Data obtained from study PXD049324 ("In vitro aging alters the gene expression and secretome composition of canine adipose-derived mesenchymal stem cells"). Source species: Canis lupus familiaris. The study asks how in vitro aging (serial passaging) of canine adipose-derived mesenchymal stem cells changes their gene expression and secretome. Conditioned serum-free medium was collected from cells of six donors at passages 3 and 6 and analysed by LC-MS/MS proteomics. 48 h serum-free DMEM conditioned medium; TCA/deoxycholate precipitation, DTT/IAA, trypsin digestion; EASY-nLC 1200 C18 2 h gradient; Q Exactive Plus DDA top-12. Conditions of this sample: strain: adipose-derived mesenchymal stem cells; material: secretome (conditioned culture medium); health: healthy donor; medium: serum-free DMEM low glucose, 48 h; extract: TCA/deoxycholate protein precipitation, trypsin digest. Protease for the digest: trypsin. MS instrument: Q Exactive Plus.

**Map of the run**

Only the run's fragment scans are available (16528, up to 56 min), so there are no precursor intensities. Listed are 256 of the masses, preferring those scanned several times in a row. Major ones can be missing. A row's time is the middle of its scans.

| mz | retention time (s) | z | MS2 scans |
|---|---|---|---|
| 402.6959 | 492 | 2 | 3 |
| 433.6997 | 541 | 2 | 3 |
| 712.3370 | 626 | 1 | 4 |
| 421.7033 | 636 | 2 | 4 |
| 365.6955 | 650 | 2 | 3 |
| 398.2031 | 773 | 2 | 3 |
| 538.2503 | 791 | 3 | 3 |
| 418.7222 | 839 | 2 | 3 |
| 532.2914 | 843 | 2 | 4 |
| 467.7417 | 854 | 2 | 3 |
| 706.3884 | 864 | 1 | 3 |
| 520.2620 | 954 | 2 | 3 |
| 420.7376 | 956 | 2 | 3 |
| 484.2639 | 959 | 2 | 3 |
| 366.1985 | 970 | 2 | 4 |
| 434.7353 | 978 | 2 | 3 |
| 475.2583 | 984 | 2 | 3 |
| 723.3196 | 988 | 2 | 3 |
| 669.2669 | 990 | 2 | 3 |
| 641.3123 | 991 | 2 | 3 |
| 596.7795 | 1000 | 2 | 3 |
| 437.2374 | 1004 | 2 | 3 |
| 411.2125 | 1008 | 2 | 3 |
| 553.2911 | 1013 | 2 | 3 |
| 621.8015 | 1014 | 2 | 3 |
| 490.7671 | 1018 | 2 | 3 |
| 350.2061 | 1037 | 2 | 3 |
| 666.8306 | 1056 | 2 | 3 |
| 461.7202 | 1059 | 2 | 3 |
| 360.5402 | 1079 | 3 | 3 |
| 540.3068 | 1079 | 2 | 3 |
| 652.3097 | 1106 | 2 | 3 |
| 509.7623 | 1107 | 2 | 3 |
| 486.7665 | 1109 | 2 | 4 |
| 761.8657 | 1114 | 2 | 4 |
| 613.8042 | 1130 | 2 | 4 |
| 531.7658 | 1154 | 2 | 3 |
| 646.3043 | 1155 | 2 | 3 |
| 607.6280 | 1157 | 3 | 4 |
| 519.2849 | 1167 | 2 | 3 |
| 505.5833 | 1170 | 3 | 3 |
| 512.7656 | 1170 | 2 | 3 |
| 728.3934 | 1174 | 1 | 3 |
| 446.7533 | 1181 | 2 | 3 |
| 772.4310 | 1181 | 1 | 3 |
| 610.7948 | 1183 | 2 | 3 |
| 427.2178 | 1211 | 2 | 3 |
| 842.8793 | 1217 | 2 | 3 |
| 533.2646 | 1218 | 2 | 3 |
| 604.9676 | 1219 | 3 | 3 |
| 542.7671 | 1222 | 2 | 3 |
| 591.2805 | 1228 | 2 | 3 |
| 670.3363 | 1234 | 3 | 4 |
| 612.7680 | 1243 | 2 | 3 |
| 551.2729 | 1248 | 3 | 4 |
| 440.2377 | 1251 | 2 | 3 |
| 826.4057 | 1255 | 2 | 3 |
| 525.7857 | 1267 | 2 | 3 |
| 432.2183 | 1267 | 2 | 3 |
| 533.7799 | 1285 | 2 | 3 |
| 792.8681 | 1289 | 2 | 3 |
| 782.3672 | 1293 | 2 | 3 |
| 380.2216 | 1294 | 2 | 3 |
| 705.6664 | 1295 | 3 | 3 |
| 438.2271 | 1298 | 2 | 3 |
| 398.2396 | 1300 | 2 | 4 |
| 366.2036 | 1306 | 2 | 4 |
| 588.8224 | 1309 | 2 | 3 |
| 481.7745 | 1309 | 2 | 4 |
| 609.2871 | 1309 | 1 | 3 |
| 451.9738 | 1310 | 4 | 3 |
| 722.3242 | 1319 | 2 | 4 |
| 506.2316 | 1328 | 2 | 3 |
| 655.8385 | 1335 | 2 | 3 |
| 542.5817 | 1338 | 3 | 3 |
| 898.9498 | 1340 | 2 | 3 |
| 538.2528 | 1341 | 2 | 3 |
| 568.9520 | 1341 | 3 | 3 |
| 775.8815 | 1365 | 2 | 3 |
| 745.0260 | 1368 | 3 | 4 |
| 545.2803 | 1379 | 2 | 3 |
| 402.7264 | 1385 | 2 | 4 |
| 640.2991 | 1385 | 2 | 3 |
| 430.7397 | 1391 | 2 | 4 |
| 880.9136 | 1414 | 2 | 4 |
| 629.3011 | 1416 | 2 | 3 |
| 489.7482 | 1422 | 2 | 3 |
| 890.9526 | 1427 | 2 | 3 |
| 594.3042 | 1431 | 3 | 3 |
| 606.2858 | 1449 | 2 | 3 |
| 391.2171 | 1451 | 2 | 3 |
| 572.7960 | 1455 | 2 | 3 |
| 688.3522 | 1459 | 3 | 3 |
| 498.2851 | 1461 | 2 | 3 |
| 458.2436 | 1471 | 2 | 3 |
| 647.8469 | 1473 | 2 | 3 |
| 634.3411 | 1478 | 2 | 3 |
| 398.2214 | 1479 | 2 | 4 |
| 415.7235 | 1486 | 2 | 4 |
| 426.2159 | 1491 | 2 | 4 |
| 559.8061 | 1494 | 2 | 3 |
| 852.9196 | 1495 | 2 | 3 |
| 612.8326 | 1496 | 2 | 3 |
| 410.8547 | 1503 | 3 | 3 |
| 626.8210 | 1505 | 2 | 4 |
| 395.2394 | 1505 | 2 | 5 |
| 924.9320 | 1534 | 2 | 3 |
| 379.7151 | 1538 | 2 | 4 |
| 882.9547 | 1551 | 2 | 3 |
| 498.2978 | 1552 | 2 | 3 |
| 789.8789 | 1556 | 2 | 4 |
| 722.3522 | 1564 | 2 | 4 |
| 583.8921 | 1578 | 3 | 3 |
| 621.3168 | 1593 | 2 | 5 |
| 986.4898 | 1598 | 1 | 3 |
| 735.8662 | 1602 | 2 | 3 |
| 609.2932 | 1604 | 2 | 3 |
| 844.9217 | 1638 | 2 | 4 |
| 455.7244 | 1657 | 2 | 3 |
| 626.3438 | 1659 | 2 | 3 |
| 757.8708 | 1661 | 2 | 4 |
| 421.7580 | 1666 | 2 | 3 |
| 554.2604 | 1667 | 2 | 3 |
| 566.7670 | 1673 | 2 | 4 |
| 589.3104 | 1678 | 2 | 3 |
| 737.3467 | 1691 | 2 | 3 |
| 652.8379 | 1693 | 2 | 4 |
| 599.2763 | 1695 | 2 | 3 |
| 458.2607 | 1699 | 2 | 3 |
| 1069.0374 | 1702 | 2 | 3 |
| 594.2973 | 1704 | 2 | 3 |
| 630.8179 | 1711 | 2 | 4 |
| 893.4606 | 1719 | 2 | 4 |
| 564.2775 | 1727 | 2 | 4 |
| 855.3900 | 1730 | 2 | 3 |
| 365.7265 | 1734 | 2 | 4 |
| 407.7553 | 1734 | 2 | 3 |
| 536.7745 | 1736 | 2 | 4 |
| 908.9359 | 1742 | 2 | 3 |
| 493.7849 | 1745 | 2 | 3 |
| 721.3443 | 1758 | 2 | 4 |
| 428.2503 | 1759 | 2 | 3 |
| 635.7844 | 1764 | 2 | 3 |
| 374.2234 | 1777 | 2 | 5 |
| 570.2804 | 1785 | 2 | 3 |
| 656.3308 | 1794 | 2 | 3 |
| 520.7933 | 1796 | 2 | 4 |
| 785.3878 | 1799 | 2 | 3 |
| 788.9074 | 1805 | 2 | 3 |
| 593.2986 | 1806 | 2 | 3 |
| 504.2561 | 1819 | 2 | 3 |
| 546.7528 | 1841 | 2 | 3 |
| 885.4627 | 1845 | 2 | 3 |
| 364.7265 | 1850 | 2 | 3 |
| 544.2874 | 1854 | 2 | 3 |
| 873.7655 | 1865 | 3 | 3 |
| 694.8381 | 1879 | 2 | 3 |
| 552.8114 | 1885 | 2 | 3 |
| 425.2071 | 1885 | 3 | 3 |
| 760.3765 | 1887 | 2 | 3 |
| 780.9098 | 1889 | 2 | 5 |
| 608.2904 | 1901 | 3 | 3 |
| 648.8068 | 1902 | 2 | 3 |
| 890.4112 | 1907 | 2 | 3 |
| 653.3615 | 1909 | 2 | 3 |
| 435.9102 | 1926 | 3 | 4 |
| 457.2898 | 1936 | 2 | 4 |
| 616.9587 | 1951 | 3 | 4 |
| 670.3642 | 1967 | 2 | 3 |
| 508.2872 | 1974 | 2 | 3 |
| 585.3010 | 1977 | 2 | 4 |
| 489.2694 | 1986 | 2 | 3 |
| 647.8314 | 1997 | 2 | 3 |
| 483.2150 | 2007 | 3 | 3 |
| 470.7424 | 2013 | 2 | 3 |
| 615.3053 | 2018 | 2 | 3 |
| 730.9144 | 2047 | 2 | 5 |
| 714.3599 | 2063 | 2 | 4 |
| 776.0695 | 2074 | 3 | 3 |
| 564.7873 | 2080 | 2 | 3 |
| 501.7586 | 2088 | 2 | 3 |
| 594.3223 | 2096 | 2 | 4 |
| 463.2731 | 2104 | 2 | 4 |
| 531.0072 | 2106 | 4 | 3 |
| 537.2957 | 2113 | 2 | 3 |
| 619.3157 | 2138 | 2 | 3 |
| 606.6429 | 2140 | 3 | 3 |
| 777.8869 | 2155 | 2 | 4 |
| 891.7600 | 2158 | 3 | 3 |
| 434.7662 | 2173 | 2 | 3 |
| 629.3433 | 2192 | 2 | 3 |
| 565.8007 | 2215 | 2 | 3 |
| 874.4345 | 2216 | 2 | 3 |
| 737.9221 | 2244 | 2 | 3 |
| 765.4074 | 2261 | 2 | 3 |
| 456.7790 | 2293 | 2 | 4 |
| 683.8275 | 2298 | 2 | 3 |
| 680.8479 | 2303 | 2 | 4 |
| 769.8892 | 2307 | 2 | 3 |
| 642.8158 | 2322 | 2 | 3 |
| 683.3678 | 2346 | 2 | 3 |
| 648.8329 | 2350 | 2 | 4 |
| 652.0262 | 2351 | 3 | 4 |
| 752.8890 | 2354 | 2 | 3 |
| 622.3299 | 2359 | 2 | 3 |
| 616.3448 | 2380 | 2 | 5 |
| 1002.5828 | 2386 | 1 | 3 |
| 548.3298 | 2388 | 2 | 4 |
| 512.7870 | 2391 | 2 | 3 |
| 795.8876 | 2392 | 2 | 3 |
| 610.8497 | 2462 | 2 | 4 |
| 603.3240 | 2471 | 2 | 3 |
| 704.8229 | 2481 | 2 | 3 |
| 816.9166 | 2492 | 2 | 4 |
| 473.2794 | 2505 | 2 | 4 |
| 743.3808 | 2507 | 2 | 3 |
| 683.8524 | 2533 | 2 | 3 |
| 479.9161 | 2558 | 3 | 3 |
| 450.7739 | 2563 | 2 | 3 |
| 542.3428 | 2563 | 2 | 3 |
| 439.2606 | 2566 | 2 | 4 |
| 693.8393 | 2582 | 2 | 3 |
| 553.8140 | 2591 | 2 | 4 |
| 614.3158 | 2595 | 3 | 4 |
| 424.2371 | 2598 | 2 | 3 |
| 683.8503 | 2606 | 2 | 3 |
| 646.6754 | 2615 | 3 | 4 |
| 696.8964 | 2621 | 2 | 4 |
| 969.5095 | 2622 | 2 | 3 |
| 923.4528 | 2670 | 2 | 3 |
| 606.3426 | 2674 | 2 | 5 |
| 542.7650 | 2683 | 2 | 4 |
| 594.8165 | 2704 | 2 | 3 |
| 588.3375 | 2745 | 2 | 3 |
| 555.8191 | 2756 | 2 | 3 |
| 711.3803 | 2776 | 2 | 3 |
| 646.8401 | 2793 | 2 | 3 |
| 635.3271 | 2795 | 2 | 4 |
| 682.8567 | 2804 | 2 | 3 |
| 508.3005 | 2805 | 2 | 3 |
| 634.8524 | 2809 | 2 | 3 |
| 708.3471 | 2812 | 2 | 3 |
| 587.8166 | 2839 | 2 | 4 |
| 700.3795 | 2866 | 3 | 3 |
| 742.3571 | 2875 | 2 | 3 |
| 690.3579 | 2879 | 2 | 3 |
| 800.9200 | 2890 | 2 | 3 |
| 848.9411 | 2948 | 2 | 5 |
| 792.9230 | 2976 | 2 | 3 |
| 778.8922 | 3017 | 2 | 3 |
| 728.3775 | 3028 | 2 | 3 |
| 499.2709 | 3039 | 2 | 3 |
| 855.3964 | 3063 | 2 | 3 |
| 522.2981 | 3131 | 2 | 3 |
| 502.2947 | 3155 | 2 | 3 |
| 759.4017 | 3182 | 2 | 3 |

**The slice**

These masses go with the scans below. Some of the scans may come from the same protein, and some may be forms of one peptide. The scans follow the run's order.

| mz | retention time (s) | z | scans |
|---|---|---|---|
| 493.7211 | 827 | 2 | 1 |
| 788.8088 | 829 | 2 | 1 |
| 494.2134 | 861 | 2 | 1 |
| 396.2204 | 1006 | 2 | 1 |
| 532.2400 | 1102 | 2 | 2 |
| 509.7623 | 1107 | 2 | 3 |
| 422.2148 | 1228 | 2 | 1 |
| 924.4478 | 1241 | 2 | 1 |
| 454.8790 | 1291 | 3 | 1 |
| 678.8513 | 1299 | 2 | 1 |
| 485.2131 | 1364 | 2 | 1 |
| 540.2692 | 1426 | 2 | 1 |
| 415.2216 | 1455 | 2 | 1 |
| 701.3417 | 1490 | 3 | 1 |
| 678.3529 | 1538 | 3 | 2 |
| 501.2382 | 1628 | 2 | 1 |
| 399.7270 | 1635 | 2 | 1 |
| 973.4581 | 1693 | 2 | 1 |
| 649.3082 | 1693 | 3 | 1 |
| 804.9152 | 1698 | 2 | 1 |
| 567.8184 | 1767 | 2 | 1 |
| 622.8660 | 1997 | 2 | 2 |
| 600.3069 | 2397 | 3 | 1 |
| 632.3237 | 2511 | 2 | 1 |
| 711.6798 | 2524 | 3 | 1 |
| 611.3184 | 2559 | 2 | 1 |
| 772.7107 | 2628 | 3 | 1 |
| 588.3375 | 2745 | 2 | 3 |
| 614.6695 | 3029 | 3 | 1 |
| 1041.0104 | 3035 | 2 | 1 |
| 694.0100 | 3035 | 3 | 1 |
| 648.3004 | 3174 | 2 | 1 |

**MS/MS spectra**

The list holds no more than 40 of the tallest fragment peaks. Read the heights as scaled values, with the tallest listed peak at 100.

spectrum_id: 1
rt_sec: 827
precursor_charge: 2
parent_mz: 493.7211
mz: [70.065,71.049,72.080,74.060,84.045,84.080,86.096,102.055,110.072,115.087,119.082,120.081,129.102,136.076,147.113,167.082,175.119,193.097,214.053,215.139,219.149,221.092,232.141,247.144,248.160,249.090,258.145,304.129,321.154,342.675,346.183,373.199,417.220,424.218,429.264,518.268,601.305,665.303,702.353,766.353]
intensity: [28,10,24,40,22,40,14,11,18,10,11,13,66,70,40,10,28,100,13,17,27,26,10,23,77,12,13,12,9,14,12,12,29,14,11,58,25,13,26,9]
Assignments: 175.119 -> y1 | 232.141 -> y2 | 346.183 -> y3 | 417.220 -> y4 | 518.268 -> y5 | 665.303 -> y6 | 766.353 -> y7 | 221.092 -> b2 | 601.305 -> y6-CH4SO | 702.353 -> y7-CH4SO | 304.129 -> b3-H2O | 193.097 -> a2 | 74.060 -> imm T | 136.076 -> imm Y
Match: GYTM(+15.99)TANGR
Confidence: very strong
From: Fibulin-2 (FBLN2, A0A8I3PEZ3)

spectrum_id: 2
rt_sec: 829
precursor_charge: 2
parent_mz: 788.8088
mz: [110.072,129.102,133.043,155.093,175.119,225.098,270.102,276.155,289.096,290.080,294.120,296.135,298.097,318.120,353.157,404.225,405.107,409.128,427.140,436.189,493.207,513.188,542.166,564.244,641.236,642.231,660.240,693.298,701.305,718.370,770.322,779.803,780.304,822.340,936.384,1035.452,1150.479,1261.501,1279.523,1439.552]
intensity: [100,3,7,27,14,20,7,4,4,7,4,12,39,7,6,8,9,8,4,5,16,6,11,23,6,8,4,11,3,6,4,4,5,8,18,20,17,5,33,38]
Assignments: 175.119 -> y1 | 404.225 -> y3 | 693.298 -> y5 | 822.340 -> y6 | 936.384 -> y7 | 1035.452 -> y8 | 1150.479 -> y9 | 1279.523 -> y10 | 1439.552 -> y11 | 298.097 -> b2 | 427.140 -> b3 | 542.166 -> b4 | 641.236 -> b5 | 1261.501 -> y10-H2O | 409.128 -> b3-H2O | 270.102 -> a2 | 779.803 -> parent-H2O^2+ | 290.080 -> internal-C(+57.02)E | 405.107 -> internal-C(+57.02)ED | 110.072 -> imm H | 133.043 -> imm C(cam) | 780.304 -> parent-H2O^2+ 13C
Match: HC(+57.02)EDVNEC(+57.02)ETQR
Confidence: very strong
From: Fibulin-2 (FBLN2, A0A8I3PEZ3)

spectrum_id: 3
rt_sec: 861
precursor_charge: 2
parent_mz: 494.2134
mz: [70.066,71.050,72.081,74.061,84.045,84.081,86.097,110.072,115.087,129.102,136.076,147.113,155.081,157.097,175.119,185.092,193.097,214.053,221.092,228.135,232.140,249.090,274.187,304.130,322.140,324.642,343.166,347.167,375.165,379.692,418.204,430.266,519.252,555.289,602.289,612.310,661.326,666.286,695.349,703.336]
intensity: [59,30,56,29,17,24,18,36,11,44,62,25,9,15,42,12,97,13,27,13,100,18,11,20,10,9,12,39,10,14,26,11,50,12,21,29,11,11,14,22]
Relative to scan 1, this peptide measures about 0.98 Da heavier. The peaks in common include that scan's b2, y1 and y2. Shifted by that mass: that scan's y3 to 347.167, y4 to 418.204, y5 to 519.252, y6 to 666.286.
Assignments: 175.119 -> y1 | 232.140 -> y2 | 347.167 -> y3 | 418.204 -> y4 | 519.252 -> y5 | 666.286 -> y6 | 221.092 -> b2 | 322.140 -> b3 | 602.289 -> y6-CH4SO | 324.642 -> y6-H2O^2+ | 703.336 -> y7-CH4SO | 375.165 -> y7-H2O^2+ | 304.130 -> b3-H2O | 193.097 -> a2 | 249.090 -> internal-TM(+15.99) | 74.061 -> imm T | 136.076 -> imm Y
Match: GYTM(+15.99)TAN(+0.98)GR
Confidence: very strong
From: Fibulin-2 (FBLN2, A0A8I3PEZ3)

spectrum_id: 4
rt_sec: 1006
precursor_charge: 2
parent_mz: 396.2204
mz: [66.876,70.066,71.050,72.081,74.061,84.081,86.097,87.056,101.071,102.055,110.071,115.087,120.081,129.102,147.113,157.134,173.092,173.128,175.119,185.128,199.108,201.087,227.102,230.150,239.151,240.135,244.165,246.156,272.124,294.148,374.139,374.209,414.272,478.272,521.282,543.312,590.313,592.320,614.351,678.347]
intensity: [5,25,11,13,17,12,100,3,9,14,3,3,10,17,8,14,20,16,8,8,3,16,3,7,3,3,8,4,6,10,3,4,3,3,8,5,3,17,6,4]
Assignments: 147.113 -> y1 | 294.148 -> y2 | 478.272 -> y4 | 678.347 -> y6 | 185.128 -> b2 | 129.102 -> y1-H2O | 230.150 -> y2-CH4SO | 414.272 -> y4-CH4SO | 543.312 -> y5-CH4SO | 614.351 -> y6-CH4SO | 157.134 -> a2 | 272.124 -> internal-AEA | 84.081 -> imm K-NH3 | 86.097 -> imm L/I | 102.055 -> imm E
Match: IAEAIM(+15.99)K
Confidence: very strong
From: Fumarate hydratase, mitochondrial (A0A8C0Q033)

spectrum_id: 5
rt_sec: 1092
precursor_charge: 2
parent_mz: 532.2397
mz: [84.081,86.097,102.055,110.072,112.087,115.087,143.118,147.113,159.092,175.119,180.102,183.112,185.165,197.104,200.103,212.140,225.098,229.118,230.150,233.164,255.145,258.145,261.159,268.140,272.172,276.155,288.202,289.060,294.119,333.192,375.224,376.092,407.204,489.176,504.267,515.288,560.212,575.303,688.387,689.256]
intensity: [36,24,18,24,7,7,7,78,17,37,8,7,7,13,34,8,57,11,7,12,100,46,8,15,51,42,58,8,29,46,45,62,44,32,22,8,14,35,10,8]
Assignments: 147.113 -> y1 | 276.155 -> y2 | 375.224 -> y3 | 504.267 -> y4 | 560.212 -> b5 | 689.256 -> b6 | 258.145 -> y2-H2O | 84.081 -> imm K-NH3 | 102.055 -> imm E
Match: DC(+57.02)VGQEVEK
Confidence: strong
From: Phosphoglycerate kinase (PGK1, A0A8C0Z0D9)

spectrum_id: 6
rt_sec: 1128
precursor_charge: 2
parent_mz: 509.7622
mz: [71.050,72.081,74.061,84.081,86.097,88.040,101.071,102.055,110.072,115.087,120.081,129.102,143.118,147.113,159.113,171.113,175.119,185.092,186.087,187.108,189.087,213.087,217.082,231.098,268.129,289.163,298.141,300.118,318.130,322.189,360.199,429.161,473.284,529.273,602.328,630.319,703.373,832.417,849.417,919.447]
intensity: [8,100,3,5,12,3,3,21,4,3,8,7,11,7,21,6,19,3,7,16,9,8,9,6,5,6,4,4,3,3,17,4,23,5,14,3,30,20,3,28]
Assignments: 175.119 -> y1 | 289.163 -> y2 | 360.199 -> y3 | 473.284 -> y4 | 602.328 -> y5 | 703.373 -> y6 | 832.417 -> y7 | 919.447 -> y8 | 187.108 -> b2 | 298.141 -> b3-H2O | 159.113 -> a2 | 186.087 -> internal-AN | 189.087 -> internal-SE-CO | 213.087 -> internal-ET-H2O | 217.082 -> internal-SE | 231.098 -> internal-ET | 300.118 -> internal-SET-H2O | 318.130 -> internal-SET | 72.081 -> imm V | 74.061 -> imm T | 86.097 -> imm L/I | 102.055 -> imm E
Match: VSETELANR
Confidence: very strong
From: Fibulin-2 (FBLN2, A0A8I3PEZ3)

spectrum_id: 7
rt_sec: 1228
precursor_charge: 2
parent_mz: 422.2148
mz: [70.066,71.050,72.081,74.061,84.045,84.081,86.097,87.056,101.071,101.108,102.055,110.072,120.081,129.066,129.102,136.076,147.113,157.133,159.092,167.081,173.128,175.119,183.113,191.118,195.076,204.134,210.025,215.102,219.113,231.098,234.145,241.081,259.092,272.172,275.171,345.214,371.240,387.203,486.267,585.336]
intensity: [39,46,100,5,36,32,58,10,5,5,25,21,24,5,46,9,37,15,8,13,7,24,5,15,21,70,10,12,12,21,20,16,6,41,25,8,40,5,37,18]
Assignments: 175.119 -> y1 | 272.172 -> y2 | 371.240 -> y3 | 486.267 -> y4 | 585.336 -> y5 | 259.092 -> b2 | 241.081 -> b2-H2O | 102.055 -> a1 | 231.098 -> a2 | 70.066 -> imm P | 72.081 -> imm V | 84.045 -> imm E-H2O
Match: EEVDVPR
Confidence: very strong
From: Histidine--tRNA ligase, cytoplasmic (HARS1, A0A8C0RDL4)

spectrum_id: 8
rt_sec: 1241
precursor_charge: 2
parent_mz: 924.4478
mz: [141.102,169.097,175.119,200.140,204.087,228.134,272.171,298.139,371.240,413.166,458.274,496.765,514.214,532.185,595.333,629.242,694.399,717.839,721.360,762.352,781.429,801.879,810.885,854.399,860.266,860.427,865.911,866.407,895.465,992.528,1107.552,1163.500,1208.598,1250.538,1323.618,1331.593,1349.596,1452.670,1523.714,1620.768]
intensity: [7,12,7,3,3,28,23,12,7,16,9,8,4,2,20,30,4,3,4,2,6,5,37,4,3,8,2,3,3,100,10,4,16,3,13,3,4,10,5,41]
Assignments: 175.119 -> y1 | 272.171 -> y2 | 371.240 -> y3 | 458.274 -> y4 | 595.333 -> y5 | 694.399 -> y6 | 781.429 -> y7 | 895.465 -> y8 | 992.528 -> y9 | 496.765 -> y9^2+ | 1107.552 -> y10 | 1208.598 -> y11 | 1323.618 -> y12 | 1452.670 -> y13 | 1523.714 -> y14 | 762.352 -> y14^2+ | 1620.768 -> y15 | 810.885 -> y15^2+ | 228.134 -> b2 | 717.839 -> y13-H2O^2+ | 801.879 -> y15-H2O^2+ | 865.911 -> y16-H2O^2+ | 866.407 -> y16-NH3^2+ | 200.140 -> a2 | 141.102 -> internal-PA-CO | 169.097 -> internal-PA | 298.139 -> internal-PAE | 413.166 -> internal-PAED | 514.214 -> internal-PAEDT | 629.242 -> internal-PAEDTD
Match: VQPAEDTDPNSVHSVPR
Confidence: very strong
From: Fibulin-2 (FBLN2, A0A8I3PEZ3)

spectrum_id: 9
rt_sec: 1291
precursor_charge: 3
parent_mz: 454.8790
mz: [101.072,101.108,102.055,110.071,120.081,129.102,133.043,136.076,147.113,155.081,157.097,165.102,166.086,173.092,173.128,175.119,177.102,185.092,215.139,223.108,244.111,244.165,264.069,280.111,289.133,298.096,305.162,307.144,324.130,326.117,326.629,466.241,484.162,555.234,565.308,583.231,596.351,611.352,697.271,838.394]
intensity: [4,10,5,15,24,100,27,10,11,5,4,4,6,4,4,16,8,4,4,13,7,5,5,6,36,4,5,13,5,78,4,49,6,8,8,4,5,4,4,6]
Assignments: 175.119 -> y1 | 466.241 -> y4 | 565.308 -> y5 | 324.130 -> b3 | 484.162 -> b4 | 583.231 -> b5 | 697.271 -> b6 | 305.162 -> y2-NH3 | 555.234 -> a5 | 102.055 -> imm E | 110.071 -> imm H | 120.081 -> imm F | 133.043 -> imm C(cam)
Match: GEHC(+57.02)VNTVGSFR
Confidence: very strong
From: Fibulin-2 (FBLN2, A0A8I3PEZ3)

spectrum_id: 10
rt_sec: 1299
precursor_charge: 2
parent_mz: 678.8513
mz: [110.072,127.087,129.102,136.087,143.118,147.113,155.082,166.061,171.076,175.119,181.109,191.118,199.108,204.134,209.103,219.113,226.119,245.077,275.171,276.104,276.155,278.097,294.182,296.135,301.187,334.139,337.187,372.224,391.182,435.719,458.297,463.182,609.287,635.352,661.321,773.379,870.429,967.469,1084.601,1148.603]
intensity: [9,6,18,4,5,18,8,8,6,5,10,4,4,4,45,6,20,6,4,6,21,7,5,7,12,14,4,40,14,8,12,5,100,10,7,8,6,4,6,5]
Assignments: 147.113 -> y1 | 275.171 -> y2 | 372.224 -> y3 | 1148.603 -> y11 | 209.103 -> b2 | 296.135 -> b3 | 129.102 -> y1-H2O | 1084.601 -> y11-CH4SO | 967.469 -> b10-H2O | 181.109 -> a2 | 110.072 -> imm H
Match: AHSSM(+15.99)VGVSLPQK
Confidence: strong
From: Phosphoglycerate kinase (PGK1, A0A8C0Z0D9)

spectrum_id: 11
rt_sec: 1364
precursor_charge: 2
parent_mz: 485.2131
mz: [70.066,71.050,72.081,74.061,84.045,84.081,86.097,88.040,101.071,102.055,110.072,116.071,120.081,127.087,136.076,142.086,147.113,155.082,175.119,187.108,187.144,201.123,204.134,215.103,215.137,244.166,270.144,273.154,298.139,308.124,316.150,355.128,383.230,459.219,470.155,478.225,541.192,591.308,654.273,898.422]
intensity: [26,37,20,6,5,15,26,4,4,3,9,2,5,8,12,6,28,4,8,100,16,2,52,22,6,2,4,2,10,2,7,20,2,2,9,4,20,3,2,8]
Assignments: 147.113 -> y1 | 204.134 -> y2 | 355.128 -> y3 | 470.155 -> y4 | 541.192 -> y5 | 654.273 -> y6 | 215.103 -> b2 | 316.150 -> b3 | 298.139 -> b3-H2O | 88.040 -> a1 | 187.108 -> a2 | 187.144 -> internal-TI-CO | 201.123 -> internal-VT | 215.137 -> internal-TI | 72.081 -> imm V | 74.061 -> imm T | 84.081 -> imm K-NH3 | 86.097 -> imm L/I
Match: DVTIADC(+47.98)GK
Confidence: strong
From: Peptidyl-prolyl cis-trans isomerase (PPIB, A0A8C0NPS7)

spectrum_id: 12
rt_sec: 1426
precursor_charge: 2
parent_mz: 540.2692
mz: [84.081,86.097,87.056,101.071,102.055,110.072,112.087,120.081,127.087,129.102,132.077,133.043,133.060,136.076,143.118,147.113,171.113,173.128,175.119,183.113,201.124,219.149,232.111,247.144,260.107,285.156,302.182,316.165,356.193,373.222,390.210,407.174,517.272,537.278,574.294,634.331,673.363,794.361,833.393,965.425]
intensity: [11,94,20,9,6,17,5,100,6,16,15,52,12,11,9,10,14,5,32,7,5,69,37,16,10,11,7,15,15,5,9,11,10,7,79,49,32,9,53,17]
Assignments: 175.119 -> y1 | 373.222 -> y3 | 517.272 -> y5 | 574.294 -> y6 | 673.363 -> y7 | 833.393 -> y8 | 247.144 -> b2 | 407.174 -> b3 | 356.193 -> y3-NH3 | 219.149 -> a2 | 232.111 -> internal-VC(+57.02)-CO | 260.107 -> internal-VC(+57.02) | 112.087 -> imm R-NH3 | 120.081 -> imm F | 133.043 -> imm C(cam)
Match: FVC(+57.02)VGGSPTR
Confidence: very strong
From: Uridine phosphorylase 1 (UPP1, A0A8C0N440)

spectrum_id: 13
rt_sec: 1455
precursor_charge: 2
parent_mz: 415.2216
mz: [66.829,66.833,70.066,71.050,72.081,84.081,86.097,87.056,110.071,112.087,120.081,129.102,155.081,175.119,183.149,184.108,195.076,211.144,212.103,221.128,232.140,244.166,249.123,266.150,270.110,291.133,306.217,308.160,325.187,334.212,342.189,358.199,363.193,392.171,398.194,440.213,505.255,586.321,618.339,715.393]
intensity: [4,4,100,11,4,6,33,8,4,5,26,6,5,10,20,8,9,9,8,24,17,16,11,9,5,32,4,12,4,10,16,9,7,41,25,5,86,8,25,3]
Assignments: 175.119 -> y1 | 232.140 -> y2 | 392.171 -> y3 | 505.255 -> y4 | 618.339 -> y5 | 715.393 -> y6 | 358.199 -> y6^2+ | 212.103 -> b2 | 325.187 -> b3 | 195.076 -> b2-NH3 | 308.160 -> b3-NH3 | 87.056 -> a1 | 184.108 -> a2 | 183.149 -> internal-PL-CO | 211.144 -> internal-PL | 70.066 -> imm P | 86.097 -> imm L/I | 112.087 -> imm R-NH3
Match: NPLLC(+57.02)GR
Confidence: very strong
From: Fibulin-2 (FBLN2, A0A8I3PEZ3)

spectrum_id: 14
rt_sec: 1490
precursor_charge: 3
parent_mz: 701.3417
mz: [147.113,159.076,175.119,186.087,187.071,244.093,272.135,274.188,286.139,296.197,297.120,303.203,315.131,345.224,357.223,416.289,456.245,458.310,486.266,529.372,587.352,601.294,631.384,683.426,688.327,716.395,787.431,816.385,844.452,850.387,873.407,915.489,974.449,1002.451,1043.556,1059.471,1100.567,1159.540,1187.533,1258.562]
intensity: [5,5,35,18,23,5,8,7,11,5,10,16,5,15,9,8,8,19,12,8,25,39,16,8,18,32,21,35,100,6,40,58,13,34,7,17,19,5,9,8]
Assignments: 175.119 -> y1 | 274.188 -> y2 | 345.224 -> y3 | 458.310 -> y4 | 587.352 -> y5 | 716.395 -> y6 | 787.431 -> y7 | 844.452 -> y8 | 915.489 -> y9 | 1043.556 -> y10 | 1100.567 -> y11 | 357.223 -> b3 | 486.266 -> b4 | 601.294 -> b5 | 688.327 -> b6 | 816.385 -> b7 | 873.407 -> b8 | 1002.451 -> b9 | 1059.471 -> b10 | 1187.533 -> b11 | 1258.562 -> b12 | 974.449 -> a9 | 1159.540 -> a11 | 159.076 -> internal-GE-CO | 186.087 -> internal-QG | 187.071 -> internal-GE | 244.093 -> internal-GEG | 297.120 -> internal-QGE-H2O | 315.131 -> internal-QGE
Match: RVTEDSQGEGQAGAEELAVR
Confidence: very strong
From: Fibulin-2 (FBLN2, A0A8I3PEZ3)

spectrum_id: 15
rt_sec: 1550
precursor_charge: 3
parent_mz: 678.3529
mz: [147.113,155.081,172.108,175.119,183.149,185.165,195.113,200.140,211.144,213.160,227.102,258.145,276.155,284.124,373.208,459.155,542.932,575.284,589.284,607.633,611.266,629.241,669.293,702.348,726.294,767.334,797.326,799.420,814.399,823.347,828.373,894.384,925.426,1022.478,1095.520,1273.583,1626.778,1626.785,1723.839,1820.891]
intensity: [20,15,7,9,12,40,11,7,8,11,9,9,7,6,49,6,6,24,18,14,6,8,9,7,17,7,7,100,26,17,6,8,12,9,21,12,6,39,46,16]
Assignments: 147.113 -> y1 | 276.155 -> y2 | 373.208 -> y3 | 589.284 -> y5 | 799.420 -> y7 | 1626.785 -> y15 | 1723.839 -> y16 | 575.284 -> y16^3+ | 1820.891 -> y17 | 607.633 -> y17^3+ | 213.160 -> b2 | 258.145 -> y2-H2O | 185.165 -> a2 | 155.081 -> internal-PG | 183.149 -> internal-IP-CO | 195.113 -> internal-PP | 200.140 -> internal-AK | 211.144 -> internal-IP | 227.102 -> internal-EP | 284.124 -> internal-PGE | 611.266 -> internal-PPGETE | 629.241 -> internal-PGETED
Match: VIPPPGETEDAKPISEPEK
Confidence: strong
From: Hypoxia up-regulated protein 1 (A0A8C0MFL4)

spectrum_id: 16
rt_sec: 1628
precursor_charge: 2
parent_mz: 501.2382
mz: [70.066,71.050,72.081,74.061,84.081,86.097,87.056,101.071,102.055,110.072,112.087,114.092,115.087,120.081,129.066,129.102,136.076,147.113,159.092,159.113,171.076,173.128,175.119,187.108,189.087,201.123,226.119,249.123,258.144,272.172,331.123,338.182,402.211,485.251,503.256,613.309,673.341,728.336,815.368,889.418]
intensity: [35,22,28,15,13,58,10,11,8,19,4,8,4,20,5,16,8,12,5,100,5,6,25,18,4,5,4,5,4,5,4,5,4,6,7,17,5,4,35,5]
Assignments: 175.119 -> y1 | 338.182 -> y2 | 485.251 -> y3 | 613.309 -> y4 | 728.336 -> y5 | 815.368 -> y6 | 187.108 -> b2 | 159.113 -> a2 | 331.123 -> internal-SDQ | 72.081 -> imm V | 101.071 -> imm Q | 112.087 -> imm R-NH3 | 120.081 -> imm F | 136.076 -> imm Y
Match: SVSDQFYR
Confidence: very strong
From: Eukaryotic translation initiation factor 5 (EIF5, A0A8C0S8W5)

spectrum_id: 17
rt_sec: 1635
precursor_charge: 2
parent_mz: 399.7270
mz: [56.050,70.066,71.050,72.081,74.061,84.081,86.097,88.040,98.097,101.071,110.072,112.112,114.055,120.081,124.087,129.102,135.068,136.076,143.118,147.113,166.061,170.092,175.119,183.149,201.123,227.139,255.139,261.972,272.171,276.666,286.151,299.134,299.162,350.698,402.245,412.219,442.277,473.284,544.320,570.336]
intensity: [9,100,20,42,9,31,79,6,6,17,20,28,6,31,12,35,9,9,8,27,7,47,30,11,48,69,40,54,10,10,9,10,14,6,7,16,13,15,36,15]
Assignments: 175.119 -> y1 | 402.245 -> y3 | 473.284 -> y4 | 544.320 -> y5 | 286.151 -> y2-NH3 | 114.055 -> a1 | 227.139 -> a2 | 72.081 -> imm V | 86.097 -> imm L/I | 88.040 -> imm D | 101.071 -> imm Q
Match: (+26.02)-DLAAVQR
Confidence: moderate
From: Transgelin (TAGLN, A0A8C0RDD6), if the peptide is right

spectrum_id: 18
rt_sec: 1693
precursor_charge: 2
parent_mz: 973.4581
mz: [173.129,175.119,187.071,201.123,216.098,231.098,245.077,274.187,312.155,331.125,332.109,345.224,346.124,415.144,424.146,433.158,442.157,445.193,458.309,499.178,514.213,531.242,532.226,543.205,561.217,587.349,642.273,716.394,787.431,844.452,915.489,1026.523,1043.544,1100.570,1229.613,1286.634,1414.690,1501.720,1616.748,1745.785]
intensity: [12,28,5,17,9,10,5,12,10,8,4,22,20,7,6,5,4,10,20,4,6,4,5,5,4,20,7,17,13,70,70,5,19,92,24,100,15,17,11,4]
Compared with scan 14, this peptide measures about 156.10 Da lighter. Recurring here: scan 14's y4, y5, y6, y7, y8, y9, y10 and y11. Shifted by that mass: scan 14's b3 to 201.123 (b2 here), b5 to 445.193 (b4 here), b6 to 532.226 (b5 here).
Assignments: 175.119 -> y1 | 274.187 -> y2 | 345.224 -> y3 | 458.309 -> y4 | 587.349 -> y5 | 716.394 -> y6 | 787.431 -> y7 | 844.452 -> y8 | 915.489 -> y9 | 1043.544 -> y10 | 1100.570 -> y11 | 1229.613 -> y12 | 1286.634 -> y13 | 1414.690 -> y14 | 1501.720 -> y15 | 1616.748 -> y16 | 1745.785 -> y17 | 201.123 -> b2 | 445.193 -> b4 | 532.226 -> b5 | 1026.523 -> y10-NH3 | 312.155 -> b3-H2O | 514.213 -> b5-H2O | 642.273 -> b6-H2O | 173.129 -> a2 | 187.071 -> internal-GE | 216.098 -> internal-SQ | 231.098 -> internal-TE | 245.077 -> internal-ED | 331.125 -> internal-DSQ | 332.109 -> internal-EDS | 346.124 -> internal-TED | 433.158 -> internal-TEDS
Match: VTEDSQGEGQAGAEELAVR
Confidence: very strong
From: Fibulin-2 (FBLN2, A0A8I3PEZ3)

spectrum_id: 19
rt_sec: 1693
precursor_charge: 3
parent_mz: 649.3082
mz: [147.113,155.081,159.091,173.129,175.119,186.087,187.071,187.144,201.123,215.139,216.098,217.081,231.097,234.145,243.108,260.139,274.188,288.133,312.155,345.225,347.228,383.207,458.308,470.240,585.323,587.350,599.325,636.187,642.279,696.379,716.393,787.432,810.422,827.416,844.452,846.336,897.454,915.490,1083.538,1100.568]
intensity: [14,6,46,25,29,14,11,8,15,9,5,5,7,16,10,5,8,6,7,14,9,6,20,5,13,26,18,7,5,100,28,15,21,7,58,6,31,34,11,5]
Same neutral mass as scan 18, at another charge and at about the same time. The peaks in common include scan 18's y3, y4, y5, y6, y7, y8, y9 and y11.
Assignments: 175.119 -> y1 | 274.188 -> y2 | 345.225 -> y3 | 458.308 -> y4 | 587.350 -> y5 | 716.393 -> y6 | 787.432 -> y7 | 844.452 -> y8 | 915.490 -> y9 | 1100.568 -> y11 | 201.123 -> b2 | 1083.538 -> y11-NH3 | 312.155 -> b3-H2O | 642.279 -> b6-H2O | 173.129 -> a2 | 186.087 -> internal-QG | 187.071 -> internal-GE | 216.098 -> internal-SQ | 231.097 -> internal-TE
Match: VTEDSQGEGQAGAEELAVR
Confidence: very strong
From: Fibulin-2 (FBLN2, A0A8I3PEZ3)

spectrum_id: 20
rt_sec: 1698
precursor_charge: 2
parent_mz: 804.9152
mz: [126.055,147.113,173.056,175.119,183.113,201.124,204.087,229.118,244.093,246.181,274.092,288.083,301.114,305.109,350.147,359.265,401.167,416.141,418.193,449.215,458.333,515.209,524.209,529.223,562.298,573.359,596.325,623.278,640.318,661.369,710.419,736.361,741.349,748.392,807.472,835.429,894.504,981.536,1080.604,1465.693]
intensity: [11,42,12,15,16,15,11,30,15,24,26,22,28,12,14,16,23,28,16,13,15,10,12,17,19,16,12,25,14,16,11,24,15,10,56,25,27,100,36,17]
Assignments: 147.113 -> y1 | 246.181 -> y2 | 359.265 -> y3 | 458.333 -> y4 | 573.359 -> y5 | 710.419 -> y6 | 807.472 -> y7 | 894.504 -> y8 | 981.536 -> y9 | 1080.604 -> y10 | 229.118 -> b2 | 401.167 -> b4 | 529.223 -> b5 | 596.325 -> y11-NH3^2+ | 201.124 -> a2 | 173.056 -> internal-DG | 244.093 -> internal-DQ | 288.083 -> internal-DGD | 301.114 -> internal-GDQ | 350.147 -> internal-PHD | 416.141 -> internal-DGDQ | 449.215 -> internal-PHDV | 562.298 -> internal-PHDVL | 661.369 -> internal-PHDVLV
Match: LDGDQVSSPHDVLVK
Confidence: very strong
From: Uridine phosphorylase 1 (UPP1, A0A8C0N440)

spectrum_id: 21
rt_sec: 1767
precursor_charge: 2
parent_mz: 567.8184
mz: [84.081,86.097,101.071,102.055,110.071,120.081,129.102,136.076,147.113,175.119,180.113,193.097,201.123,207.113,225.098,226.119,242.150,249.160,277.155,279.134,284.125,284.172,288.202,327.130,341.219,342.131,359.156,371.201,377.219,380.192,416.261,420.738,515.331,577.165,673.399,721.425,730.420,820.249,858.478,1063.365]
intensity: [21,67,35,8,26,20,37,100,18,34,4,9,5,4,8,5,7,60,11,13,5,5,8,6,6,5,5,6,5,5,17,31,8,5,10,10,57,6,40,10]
Assignments: 175.119 -> y1 | 288.202 -> y2 | 416.261 -> y3 | 515.331 -> y4 | 673.399 -> y6 | 730.420 -> y7 | 858.478 -> y8 | 277.155 -> b2 | 420.738 -> y8-H2O^2+ | 249.160 -> a2 | 377.219 -> a3 | 201.123 -> internal-TV | 242.150 -> internal-LQ | 341.219 -> internal-VQL | 86.097 -> imm L/I | 101.071 -> imm Q | 136.076 -> imm Y
Match: YLQGGTVQLR
Confidence: very strong
From: Vasorin (VASN, A0A8C0RCN8)

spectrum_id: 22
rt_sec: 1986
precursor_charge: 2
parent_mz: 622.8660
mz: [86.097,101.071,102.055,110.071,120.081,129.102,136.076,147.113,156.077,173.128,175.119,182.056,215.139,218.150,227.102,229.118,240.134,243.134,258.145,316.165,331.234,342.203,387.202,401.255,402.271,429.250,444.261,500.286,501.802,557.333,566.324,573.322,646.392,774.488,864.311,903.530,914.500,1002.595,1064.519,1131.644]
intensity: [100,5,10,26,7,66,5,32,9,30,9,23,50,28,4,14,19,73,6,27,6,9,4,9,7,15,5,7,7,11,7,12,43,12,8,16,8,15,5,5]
Assignments: 147.113 -> y1 | 218.150 -> y2 | 331.234 -> y3 | 402.271 -> y4 | 646.392 -> y6 | 774.488 -> y7 | 903.530 -> y8 | 1002.595 -> y9 | 501.802 -> y9^2+ | 1131.644 -> y10 | 566.324 -> y10^2+ | 243.134 -> b2 | 342.203 -> b3 | 914.500 -> b8 | 129.102 -> y1-H2O | 215.139 -> a2 | 229.118 -> internal-EV | 240.134 -> internal-EK-H2O | 258.145 -> internal-EK | 316.165 -> internal-PFA | 429.250 -> internal-PFAI | 444.261 -> internal-KPFA | 500.286 -> internal-PFAIA | 86.097 -> imm L/I | 102.055 -> imm E | 120.081 -> imm F
Match: IEVEKPFAIAK
Confidence: very strong
From: Peptidyl-prolyl cis-trans isomerase (PPIB, A0A8C0NPS7)

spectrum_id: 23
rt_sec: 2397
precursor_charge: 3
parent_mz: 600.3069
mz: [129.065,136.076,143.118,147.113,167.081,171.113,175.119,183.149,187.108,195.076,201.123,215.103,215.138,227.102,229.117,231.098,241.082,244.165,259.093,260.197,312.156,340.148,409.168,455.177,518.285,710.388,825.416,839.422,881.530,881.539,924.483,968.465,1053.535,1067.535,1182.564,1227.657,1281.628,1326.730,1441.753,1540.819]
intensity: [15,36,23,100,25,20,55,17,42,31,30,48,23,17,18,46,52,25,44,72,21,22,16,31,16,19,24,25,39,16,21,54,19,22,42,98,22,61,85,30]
Against scan 7, the neutral mass is about 955.48 Da heavier. The peaks in common include that scan's b2. Moved by the same mass: scan 7's y2 to 1227.657 (y10 here), y3 to 1326.730 (y11 here), y4 to 1441.753 (y12 here), y5 to 1540.819 (y13 here).
Assignments: 147.113 -> y1 | 260.197 -> y2 | 518.285 -> y4 | 1227.657 -> y10 | 1326.730 -> y11 | 1441.753 -> y12 | 1540.819 -> y13 | 259.093 -> b2 | 825.416 -> b7 | 1182.564 -> b10 | 1281.628 -> b11 | 241.082 -> b2-H2O | 340.148 -> b3-H2O | 455.177 -> b4-H2O | 231.098 -> a2 | 187.108 -> internal-VD-CO | 201.123 -> internal-EV-CO | 215.103 -> internal-VD | 229.117 -> internal-EV | 312.156 -> internal-DVP | 710.388 -> internal-PREDLV
Match: EEVDVPREDLVEEIK
Confidence: very strong
From: Histidine--tRNA ligase, cytoplasmic (HARS1, A0A8C0RDL4)

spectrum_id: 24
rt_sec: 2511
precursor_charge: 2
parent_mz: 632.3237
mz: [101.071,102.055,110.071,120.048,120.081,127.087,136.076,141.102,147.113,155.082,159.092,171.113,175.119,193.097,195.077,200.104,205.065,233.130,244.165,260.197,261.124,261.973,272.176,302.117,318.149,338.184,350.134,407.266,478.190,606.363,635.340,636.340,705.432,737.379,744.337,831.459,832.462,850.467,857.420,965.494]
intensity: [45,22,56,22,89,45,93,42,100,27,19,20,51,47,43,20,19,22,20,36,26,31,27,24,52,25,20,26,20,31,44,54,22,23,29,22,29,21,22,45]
Assignments: 147.113 -> y1 | 260.197 -> y2 | 407.266 -> y3 | 606.363 -> y5 | 705.432 -> y6 | 155.082 -> b1 | 302.117 -> b2 | 127.087 -> a1 | 101.071 -> imm Q | 102.055 -> imm E | 120.081 -> imm F
Match: (+26.02)-QM(+15.99)EQVAQFLK
Confidence: strong
From: Transgelin (TAGLN, A0A8C0RDD6)

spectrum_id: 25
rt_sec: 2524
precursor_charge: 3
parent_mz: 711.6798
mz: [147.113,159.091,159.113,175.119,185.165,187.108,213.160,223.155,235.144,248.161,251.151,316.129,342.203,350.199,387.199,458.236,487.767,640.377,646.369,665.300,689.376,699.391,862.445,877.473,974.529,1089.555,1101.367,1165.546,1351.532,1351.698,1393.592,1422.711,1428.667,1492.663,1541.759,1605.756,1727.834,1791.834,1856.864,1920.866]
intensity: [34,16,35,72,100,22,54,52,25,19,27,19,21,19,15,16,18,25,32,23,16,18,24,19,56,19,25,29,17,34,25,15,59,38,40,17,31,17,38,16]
Assignments: 175.119 -> y1 | 387.199 -> y3 | 699.391 -> y6 | 350.199 -> y6^2+ | 1393.592 -> y12 | 1492.663 -> y13 | 1605.756 -> y14 | 1791.834 -> y15 | 1920.866 -> y16 | 213.160 -> b2 | 342.203 -> b3 | 1428.667 -> y13-CH4SO | 1541.759 -> y14-CH4SO | 1727.834 -> y15-CH4SO | 1856.864 -> y16-CH4SO | 185.165 -> a2 | 159.091 -> imm W
Match: LVEWIVM(+15.99)QC(+57.02)GSDVGRPDR
Confidence: strong
From: Transgelin (TAGLN, A0A8C0RDD6)

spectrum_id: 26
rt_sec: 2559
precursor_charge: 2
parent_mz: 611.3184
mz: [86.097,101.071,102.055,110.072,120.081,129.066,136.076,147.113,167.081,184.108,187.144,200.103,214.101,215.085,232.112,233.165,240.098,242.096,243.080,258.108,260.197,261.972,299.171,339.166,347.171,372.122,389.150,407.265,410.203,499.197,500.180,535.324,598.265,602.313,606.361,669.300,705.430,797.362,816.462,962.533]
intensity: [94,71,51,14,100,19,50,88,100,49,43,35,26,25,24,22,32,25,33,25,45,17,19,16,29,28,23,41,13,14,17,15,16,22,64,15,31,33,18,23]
Relative to scan 24, the neutral mass is about 42.01 Da lighter. Shared peaks include that scan's y1, y2, y3, y5 and y6.
Assignments: 147.113 -> y1 | 260.197 -> y2 | 407.265 -> y3 | 535.324 -> y4 | 606.361 -> y5 | 705.430 -> y6 | 962.533 -> y8 | 389.150 -> b3 | 816.462 -> y7-NH3 | 242.096 -> b2-H2O | 243.080 -> b2-NH3 | 372.122 -> b3-NH3 | 499.197 -> b4-H2O | 500.180 -> b4-NH3 | 598.265 -> b5-H2O | 669.300 -> b6-H2O | 797.362 -> b7-H2O | 101.071 -> a1 | 232.112 -> a2 | 602.313 -> parent-H2O^2+ | 200.103 -> internal-AQ | 240.098 -> internal-EQ-H2O | 258.108 -> internal-EQ | 299.171 -> internal-QVA | 347.171 -> internal-AQF | 86.097 -> imm L/I | 102.055 -> imm E | 120.081 -> imm F
Match: QMEQVAQFLK
Confidence: very strong
From: Transgelin (TAGLN, A0A8C0RDD6)

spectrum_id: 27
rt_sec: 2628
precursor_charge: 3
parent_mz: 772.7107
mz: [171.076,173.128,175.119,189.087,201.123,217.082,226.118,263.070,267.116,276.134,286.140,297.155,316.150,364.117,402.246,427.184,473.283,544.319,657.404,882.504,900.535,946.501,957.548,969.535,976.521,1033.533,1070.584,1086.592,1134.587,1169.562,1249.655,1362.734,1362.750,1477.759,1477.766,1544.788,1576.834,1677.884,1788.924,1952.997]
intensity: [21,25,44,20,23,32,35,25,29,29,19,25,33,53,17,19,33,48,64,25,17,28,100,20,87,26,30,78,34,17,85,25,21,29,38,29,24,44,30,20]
Assignments: 175.119 -> y1 | 402.246 -> y3 | 473.283 -> y4 | 544.319 -> y5 | 657.404 -> y6 | 900.535 -> y8 | 957.548 -> y9 | 1086.592 -> y10 | 1249.655 -> y11 | 1362.734 -> y12 | 1477.766 -> y13 | 1576.834 -> y14 | 1677.884 -> y15 | 1952.997 -> y17 | 217.082 -> b2 | 364.117 -> b3 | 1788.924 -> y16-NH3 | 189.087 -> a2 | 173.128 -> internal-TV-CO | 201.123 -> internal-TV | 263.070 -> internal-DM(+15.99) | 276.134 -> internal-FQ | 316.150 -> internal-TVD
Match: TDM(+15.99)FQTVDLYEGKDLAAVQR
Confidence: very strong
From: Transgelin (TAGLN, A0A8C0RDD6)

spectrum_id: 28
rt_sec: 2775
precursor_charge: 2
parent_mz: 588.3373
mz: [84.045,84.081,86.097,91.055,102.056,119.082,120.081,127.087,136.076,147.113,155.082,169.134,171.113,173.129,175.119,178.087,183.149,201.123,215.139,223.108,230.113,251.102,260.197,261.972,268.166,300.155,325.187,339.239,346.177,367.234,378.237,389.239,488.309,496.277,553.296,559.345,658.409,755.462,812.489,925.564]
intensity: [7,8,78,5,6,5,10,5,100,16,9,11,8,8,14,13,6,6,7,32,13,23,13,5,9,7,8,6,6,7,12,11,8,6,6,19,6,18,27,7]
Assignments: 147.113 -> y1 | 260.197 -> y2 | 389.239 -> y3 | 488.309 -> y4 | 559.345 -> y5 | 658.409 -> y6 | 755.462 -> y7 | 378.237 -> y7^2+ | 812.489 -> y8 | 925.564 -> y9 | 251.102 -> b2 | 346.177 -> b3-H2O | 223.108 -> a2 | 127.087 -> internal-GP-CO | 155.082 -> internal-GP | 171.113 -> internal-LG | 173.129 -> internal-SL-CO | 201.123 -> internal-SL | 268.166 -> internal-LGP | 300.155 -> internal-AVE | 325.187 -> internal-GPVA | 367.234 -> internal-LGPV | 496.277 -> internal-PVAVE | 84.045 -> imm E-H2O | 84.081 -> imm K-NH3 | 86.097 -> imm L/I | 102.056 -> imm E | 136.076 -> imm Y
Match: YSLGPVAVELK
Confidence: very strong
From: Phosphoglycerate kinase (PGK1, A0A8C0Z0D9)

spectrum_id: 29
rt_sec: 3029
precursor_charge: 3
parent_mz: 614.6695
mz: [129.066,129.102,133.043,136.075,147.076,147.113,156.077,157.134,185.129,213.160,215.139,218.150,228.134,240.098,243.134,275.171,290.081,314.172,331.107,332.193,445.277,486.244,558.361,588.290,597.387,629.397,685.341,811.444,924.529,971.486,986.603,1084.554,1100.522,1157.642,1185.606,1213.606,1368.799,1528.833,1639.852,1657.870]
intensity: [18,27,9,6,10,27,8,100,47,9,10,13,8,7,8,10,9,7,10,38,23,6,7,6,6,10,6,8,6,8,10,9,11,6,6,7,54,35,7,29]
Assignments: 147.113 -> y1 | 218.150 -> y2 | 275.171 -> y3 | 332.193 -> y4 | 445.277 -> y5 | 558.361 -> y6 | 629.397 -> y7 | 986.603 -> y10 | 1368.799 -> y13 | 1528.833 -> y14 | 1657.870 -> y15 | 185.129 -> b2 | 314.172 -> b3 | 1100.522 -> b9 | 1213.606 -> b10 | 129.102 -> y1-H2O | 1639.852 -> y15-H2O | 157.134 -> a2 | 1185.606 -> a10 | 129.066 -> internal-GA | 215.139 -> internal-LE-CO | 228.134 -> internal-LGG | 243.134 -> internal-LE | 290.081 -> internal-EC(+57.02) | 133.043 -> imm C(cam)
Match: ALEC(+57.02)PERPFLAILGGAK
Confidence: very strong
From: a variant or close relative of Phosphoglycerate kinase (PGK1, A0A8C0Z0D9)

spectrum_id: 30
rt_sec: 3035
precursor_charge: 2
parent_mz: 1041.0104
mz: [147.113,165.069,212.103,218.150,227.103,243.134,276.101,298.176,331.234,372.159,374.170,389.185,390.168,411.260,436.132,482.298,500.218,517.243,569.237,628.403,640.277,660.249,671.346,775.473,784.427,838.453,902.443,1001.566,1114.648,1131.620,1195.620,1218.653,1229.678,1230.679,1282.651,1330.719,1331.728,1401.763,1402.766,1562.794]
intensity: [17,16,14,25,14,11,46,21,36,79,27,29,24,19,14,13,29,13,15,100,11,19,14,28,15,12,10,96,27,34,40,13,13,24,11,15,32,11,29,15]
Assignments: 147.113 -> y1 | 218.150 -> y2 | 331.234 -> y3 | 628.403 -> y6 | 775.473 -> y7 | 1001.566 -> y9 | 1114.648 -> y10 | 1229.678 -> y11 | 1330.719 -> y12 | 1401.763 -> y13 | 243.134 -> b2 | 390.168 -> b3 | 372.159 -> b3-H2O | 500.218 -> b4-H2O | 660.249 -> b5-H2O | 227.103 -> internal-PE | 276.101 -> internal-M(+15.99)Q | 298.176 -> internal-PTV | 374.170 -> internal-PEF | 389.185 -> internal-LM(+15.99)Q | 411.260 -> internal-PTVL | 436.132 -> internal-M(+15.99)QC(+57.02) | 482.298 -> internal-PTVLA | 1230.679 -> y11 13C | 1331.728 -> y12 13C | 1402.766 -> y13 13C
Match: ELM(+15.99)QC(+57.02)ATDLPEFPTVLAK isolated at M+2
Confidence: very strong
From: Uridine phosphorylase 1 (UPP1, A0A8C0N440)

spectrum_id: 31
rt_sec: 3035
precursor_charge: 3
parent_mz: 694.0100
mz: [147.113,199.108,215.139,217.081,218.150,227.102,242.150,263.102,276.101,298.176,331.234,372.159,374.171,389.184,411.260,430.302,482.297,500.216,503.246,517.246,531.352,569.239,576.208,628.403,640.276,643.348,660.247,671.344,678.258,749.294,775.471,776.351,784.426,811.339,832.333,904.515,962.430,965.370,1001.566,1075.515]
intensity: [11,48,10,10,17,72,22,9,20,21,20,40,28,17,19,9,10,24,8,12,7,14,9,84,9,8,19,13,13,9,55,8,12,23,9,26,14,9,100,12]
Assignments: 147.113 -> y1 | 218.150 -> y2 | 331.234 -> y3 | 430.302 -> y4 | 531.352 -> y5 | 628.403 -> y6 | 775.471 -> y7 | 904.515 -> y8 | 1001.566 -> y9 | 678.258 -> b5 | 749.294 -> b6 | 965.370 -> b8 | 372.159 -> b3-H2O | 500.216 -> b4-H2O | 660.247 -> b5-H2O | 832.333 -> b7-H2O | 215.139 -> a2 | 199.108 -> internal-PT | 217.081 -> internal-TD | 227.102 -> internal-PE | 276.101 -> internal-M(+15.99)Q | 298.176 -> internal-PTV | 374.171 -> internal-PEF | 389.184 -> internal-LM(+15.99)Q | 411.260 -> internal-PTVL | 482.297 -> internal-PTVLA | 671.344 -> internal-PEFPTV
Match: ELM(+15.99)QC(+57.02)ATDLPEFPTVLAK isolated at M+1
Confidence: very strong
From: Uridine phosphorylase 1 (UPP1, A0A8C0N440)

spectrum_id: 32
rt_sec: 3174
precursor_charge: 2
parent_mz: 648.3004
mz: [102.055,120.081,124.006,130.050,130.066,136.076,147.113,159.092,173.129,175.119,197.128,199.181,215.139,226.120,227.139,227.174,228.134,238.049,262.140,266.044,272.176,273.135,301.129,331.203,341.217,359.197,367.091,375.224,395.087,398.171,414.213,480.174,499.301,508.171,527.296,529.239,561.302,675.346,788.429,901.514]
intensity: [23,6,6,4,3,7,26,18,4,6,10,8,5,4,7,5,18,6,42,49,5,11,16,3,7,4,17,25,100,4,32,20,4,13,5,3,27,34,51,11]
Assignments: 147.113 -> y1 | 262.140 -> y2 | 375.224 -> y3 | 561.302 -> y4 | 675.346 -> y5 | 788.429 -> y6 | 901.514 -> y7 | 266.044 -> b2 | 395.087 -> b3 | 508.171 -> b4 | 124.006 -> a1 | 238.049 -> a2 | 367.091 -> a3 | 480.174 -> a4 | 199.181 -> internal-II-CO | 227.174 -> internal-II | 228.134 -> internal-IN | 273.135 -> internal-NW-CO | 301.129 -> internal-NW | 341.217 -> internal-IIN | 414.213 -> internal-INW | 527.296 -> internal-IINW | 529.239 -> internal-NWLD | 102.055 -> imm E | 159.092 -> imm W
Match: C(+47.98)NEIINWLDK
Confidence: strong
From: Heat shock cognate 71 kDa protein (LOC119873859, A0A8C0SFV4)

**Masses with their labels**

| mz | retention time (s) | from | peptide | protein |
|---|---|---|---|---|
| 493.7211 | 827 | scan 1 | GYTM(+15.99)TANGR | FBLN2 |
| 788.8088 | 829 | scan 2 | HC(+57.02)EDVNEC(+57.02)ETQR | FBLN2 |
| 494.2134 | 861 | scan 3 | GYTM(+15.99)TAN(+0.98)GR | FBLN2 |
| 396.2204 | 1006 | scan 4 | IAEAIM(+15.99)K | Fumarate hydratase, mitochondrial (A0A8C0Q033) |
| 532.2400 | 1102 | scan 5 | DC(+57.02)VGQEVEK | PGK1 |
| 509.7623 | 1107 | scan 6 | VSETELANR | FBLN2 |
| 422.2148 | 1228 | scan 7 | EEVDVPR | HARS1 |
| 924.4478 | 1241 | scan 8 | VQPAEDTDPNSVHSVPR | FBLN2 |
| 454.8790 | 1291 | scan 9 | GEHC(+57.02)VNTVGSFR | FBLN2 |
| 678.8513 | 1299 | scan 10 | AHSSM(+15.99)VGVSLPQK | PGK1 |
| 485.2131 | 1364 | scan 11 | DVTIADC(+47.98)GK | PPIB |
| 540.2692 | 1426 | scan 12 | FVC(+57.02)VGGSPTR | UPP1 |
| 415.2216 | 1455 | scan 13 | NPLLC(+57.02)GR | FBLN2 |
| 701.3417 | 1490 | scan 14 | RVTEDSQGEGQAGAEELAVR | FBLN2 |
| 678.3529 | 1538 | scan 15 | VIPPPGETEDAKPISEPEK | Hypoxia up-regulated protein 1 (A0A8C0MFL4) |
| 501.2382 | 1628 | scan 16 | SVSDQFYR | EIF5 |
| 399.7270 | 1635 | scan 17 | (+26.02)-DLAAVQR (uncertain) | TAGLN, if the peptide is right |
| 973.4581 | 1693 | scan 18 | VTEDSQGEGQAGAEELAVR | FBLN2 |
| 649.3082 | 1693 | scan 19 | VTEDSQGEGQAGAEELAVR | FBLN2 |
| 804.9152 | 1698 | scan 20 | LDGDQVSSPHDVLVK | UPP1 |
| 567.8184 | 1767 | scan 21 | YLQGGTVQLR | VASN |
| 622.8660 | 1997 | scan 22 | IEVEKPFAIAK | PPIB |
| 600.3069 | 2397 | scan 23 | EEVDVPREDLVEEIK | HARS1 |
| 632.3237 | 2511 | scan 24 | (+26.02)-QM(+15.99)EQVAQFLK | TAGLN |
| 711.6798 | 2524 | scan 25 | LVEWIVM(+15.99)QC(+57.02)GSDVGRPDR | TAGLN |
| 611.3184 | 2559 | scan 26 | QMEQVAQFLK | TAGLN |
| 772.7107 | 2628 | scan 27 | TDM(+15.99)FQTVDLYEGKDLAAVQR | TAGLN |
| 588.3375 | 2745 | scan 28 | YSLGPVAVELK | PGK1 |
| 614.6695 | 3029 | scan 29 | ALEC(+57.02)PERPFLAILGGAK | a variant or close relative of PGK1 |
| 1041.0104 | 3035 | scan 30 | ELM(+15.99)QC(+57.02)ATDLPEFPTVLAK isolated at M+2 | UPP1 |
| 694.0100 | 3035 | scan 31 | ELM(+15.99)QC(+57.02)ATDLPEFPTVLAK isolated at M+1 | UPP1 |
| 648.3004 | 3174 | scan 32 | C(+47.98)NEIINWLDK | Heat shock cognate 71 kDa protein (A0A8C0SFV4) |

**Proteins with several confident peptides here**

- Scans 1, 2, 3, 6, 8, 9, 13, 14, 18 and 19: 8 peptides of Fibulin-2 (FBLN2, A0A8I3PEZ3). These scans cover residues 330-349, 465-481, 627-635, 830-841, 936-942, 1037-1048 and 1110-1118 of its 1281 residues.
- Scans 5, 10, 28 and 29: 4 peptides of Phosphoglycerate kinase (PGK1, A0A8C0Z0D9) or of its close relatives.
- Scans 7 and 23: 2 peptides of Histidine--tRNA ligase, cytoplasmic (HARS1, A0A8C0RDL4). These scans cover residues 485-499 of its 509 residues.
- Scans 11 and 22: 2 peptides of Peptidyl-prolyl cis-trans isomerase (PPIB, A0A8C0NPS7). These scans cover residues 196-215 of its 216 residues.
- Scans 12, 20, 30 and 31: 3 peptides of Uridine phosphorylase 1 (UPP1, A0A8C0N440). These scans cover residues 55-64, 189-206 and 276-290 of its 311 residues.
- Scans 24, 25, 26 and 27: 3 peptides of Transgelin (TAGLN, A0A8C0RDD6). These scans cover residues 30-47, 90-99 and 109-128 of its 201 residues. Scan 17 may belong here too.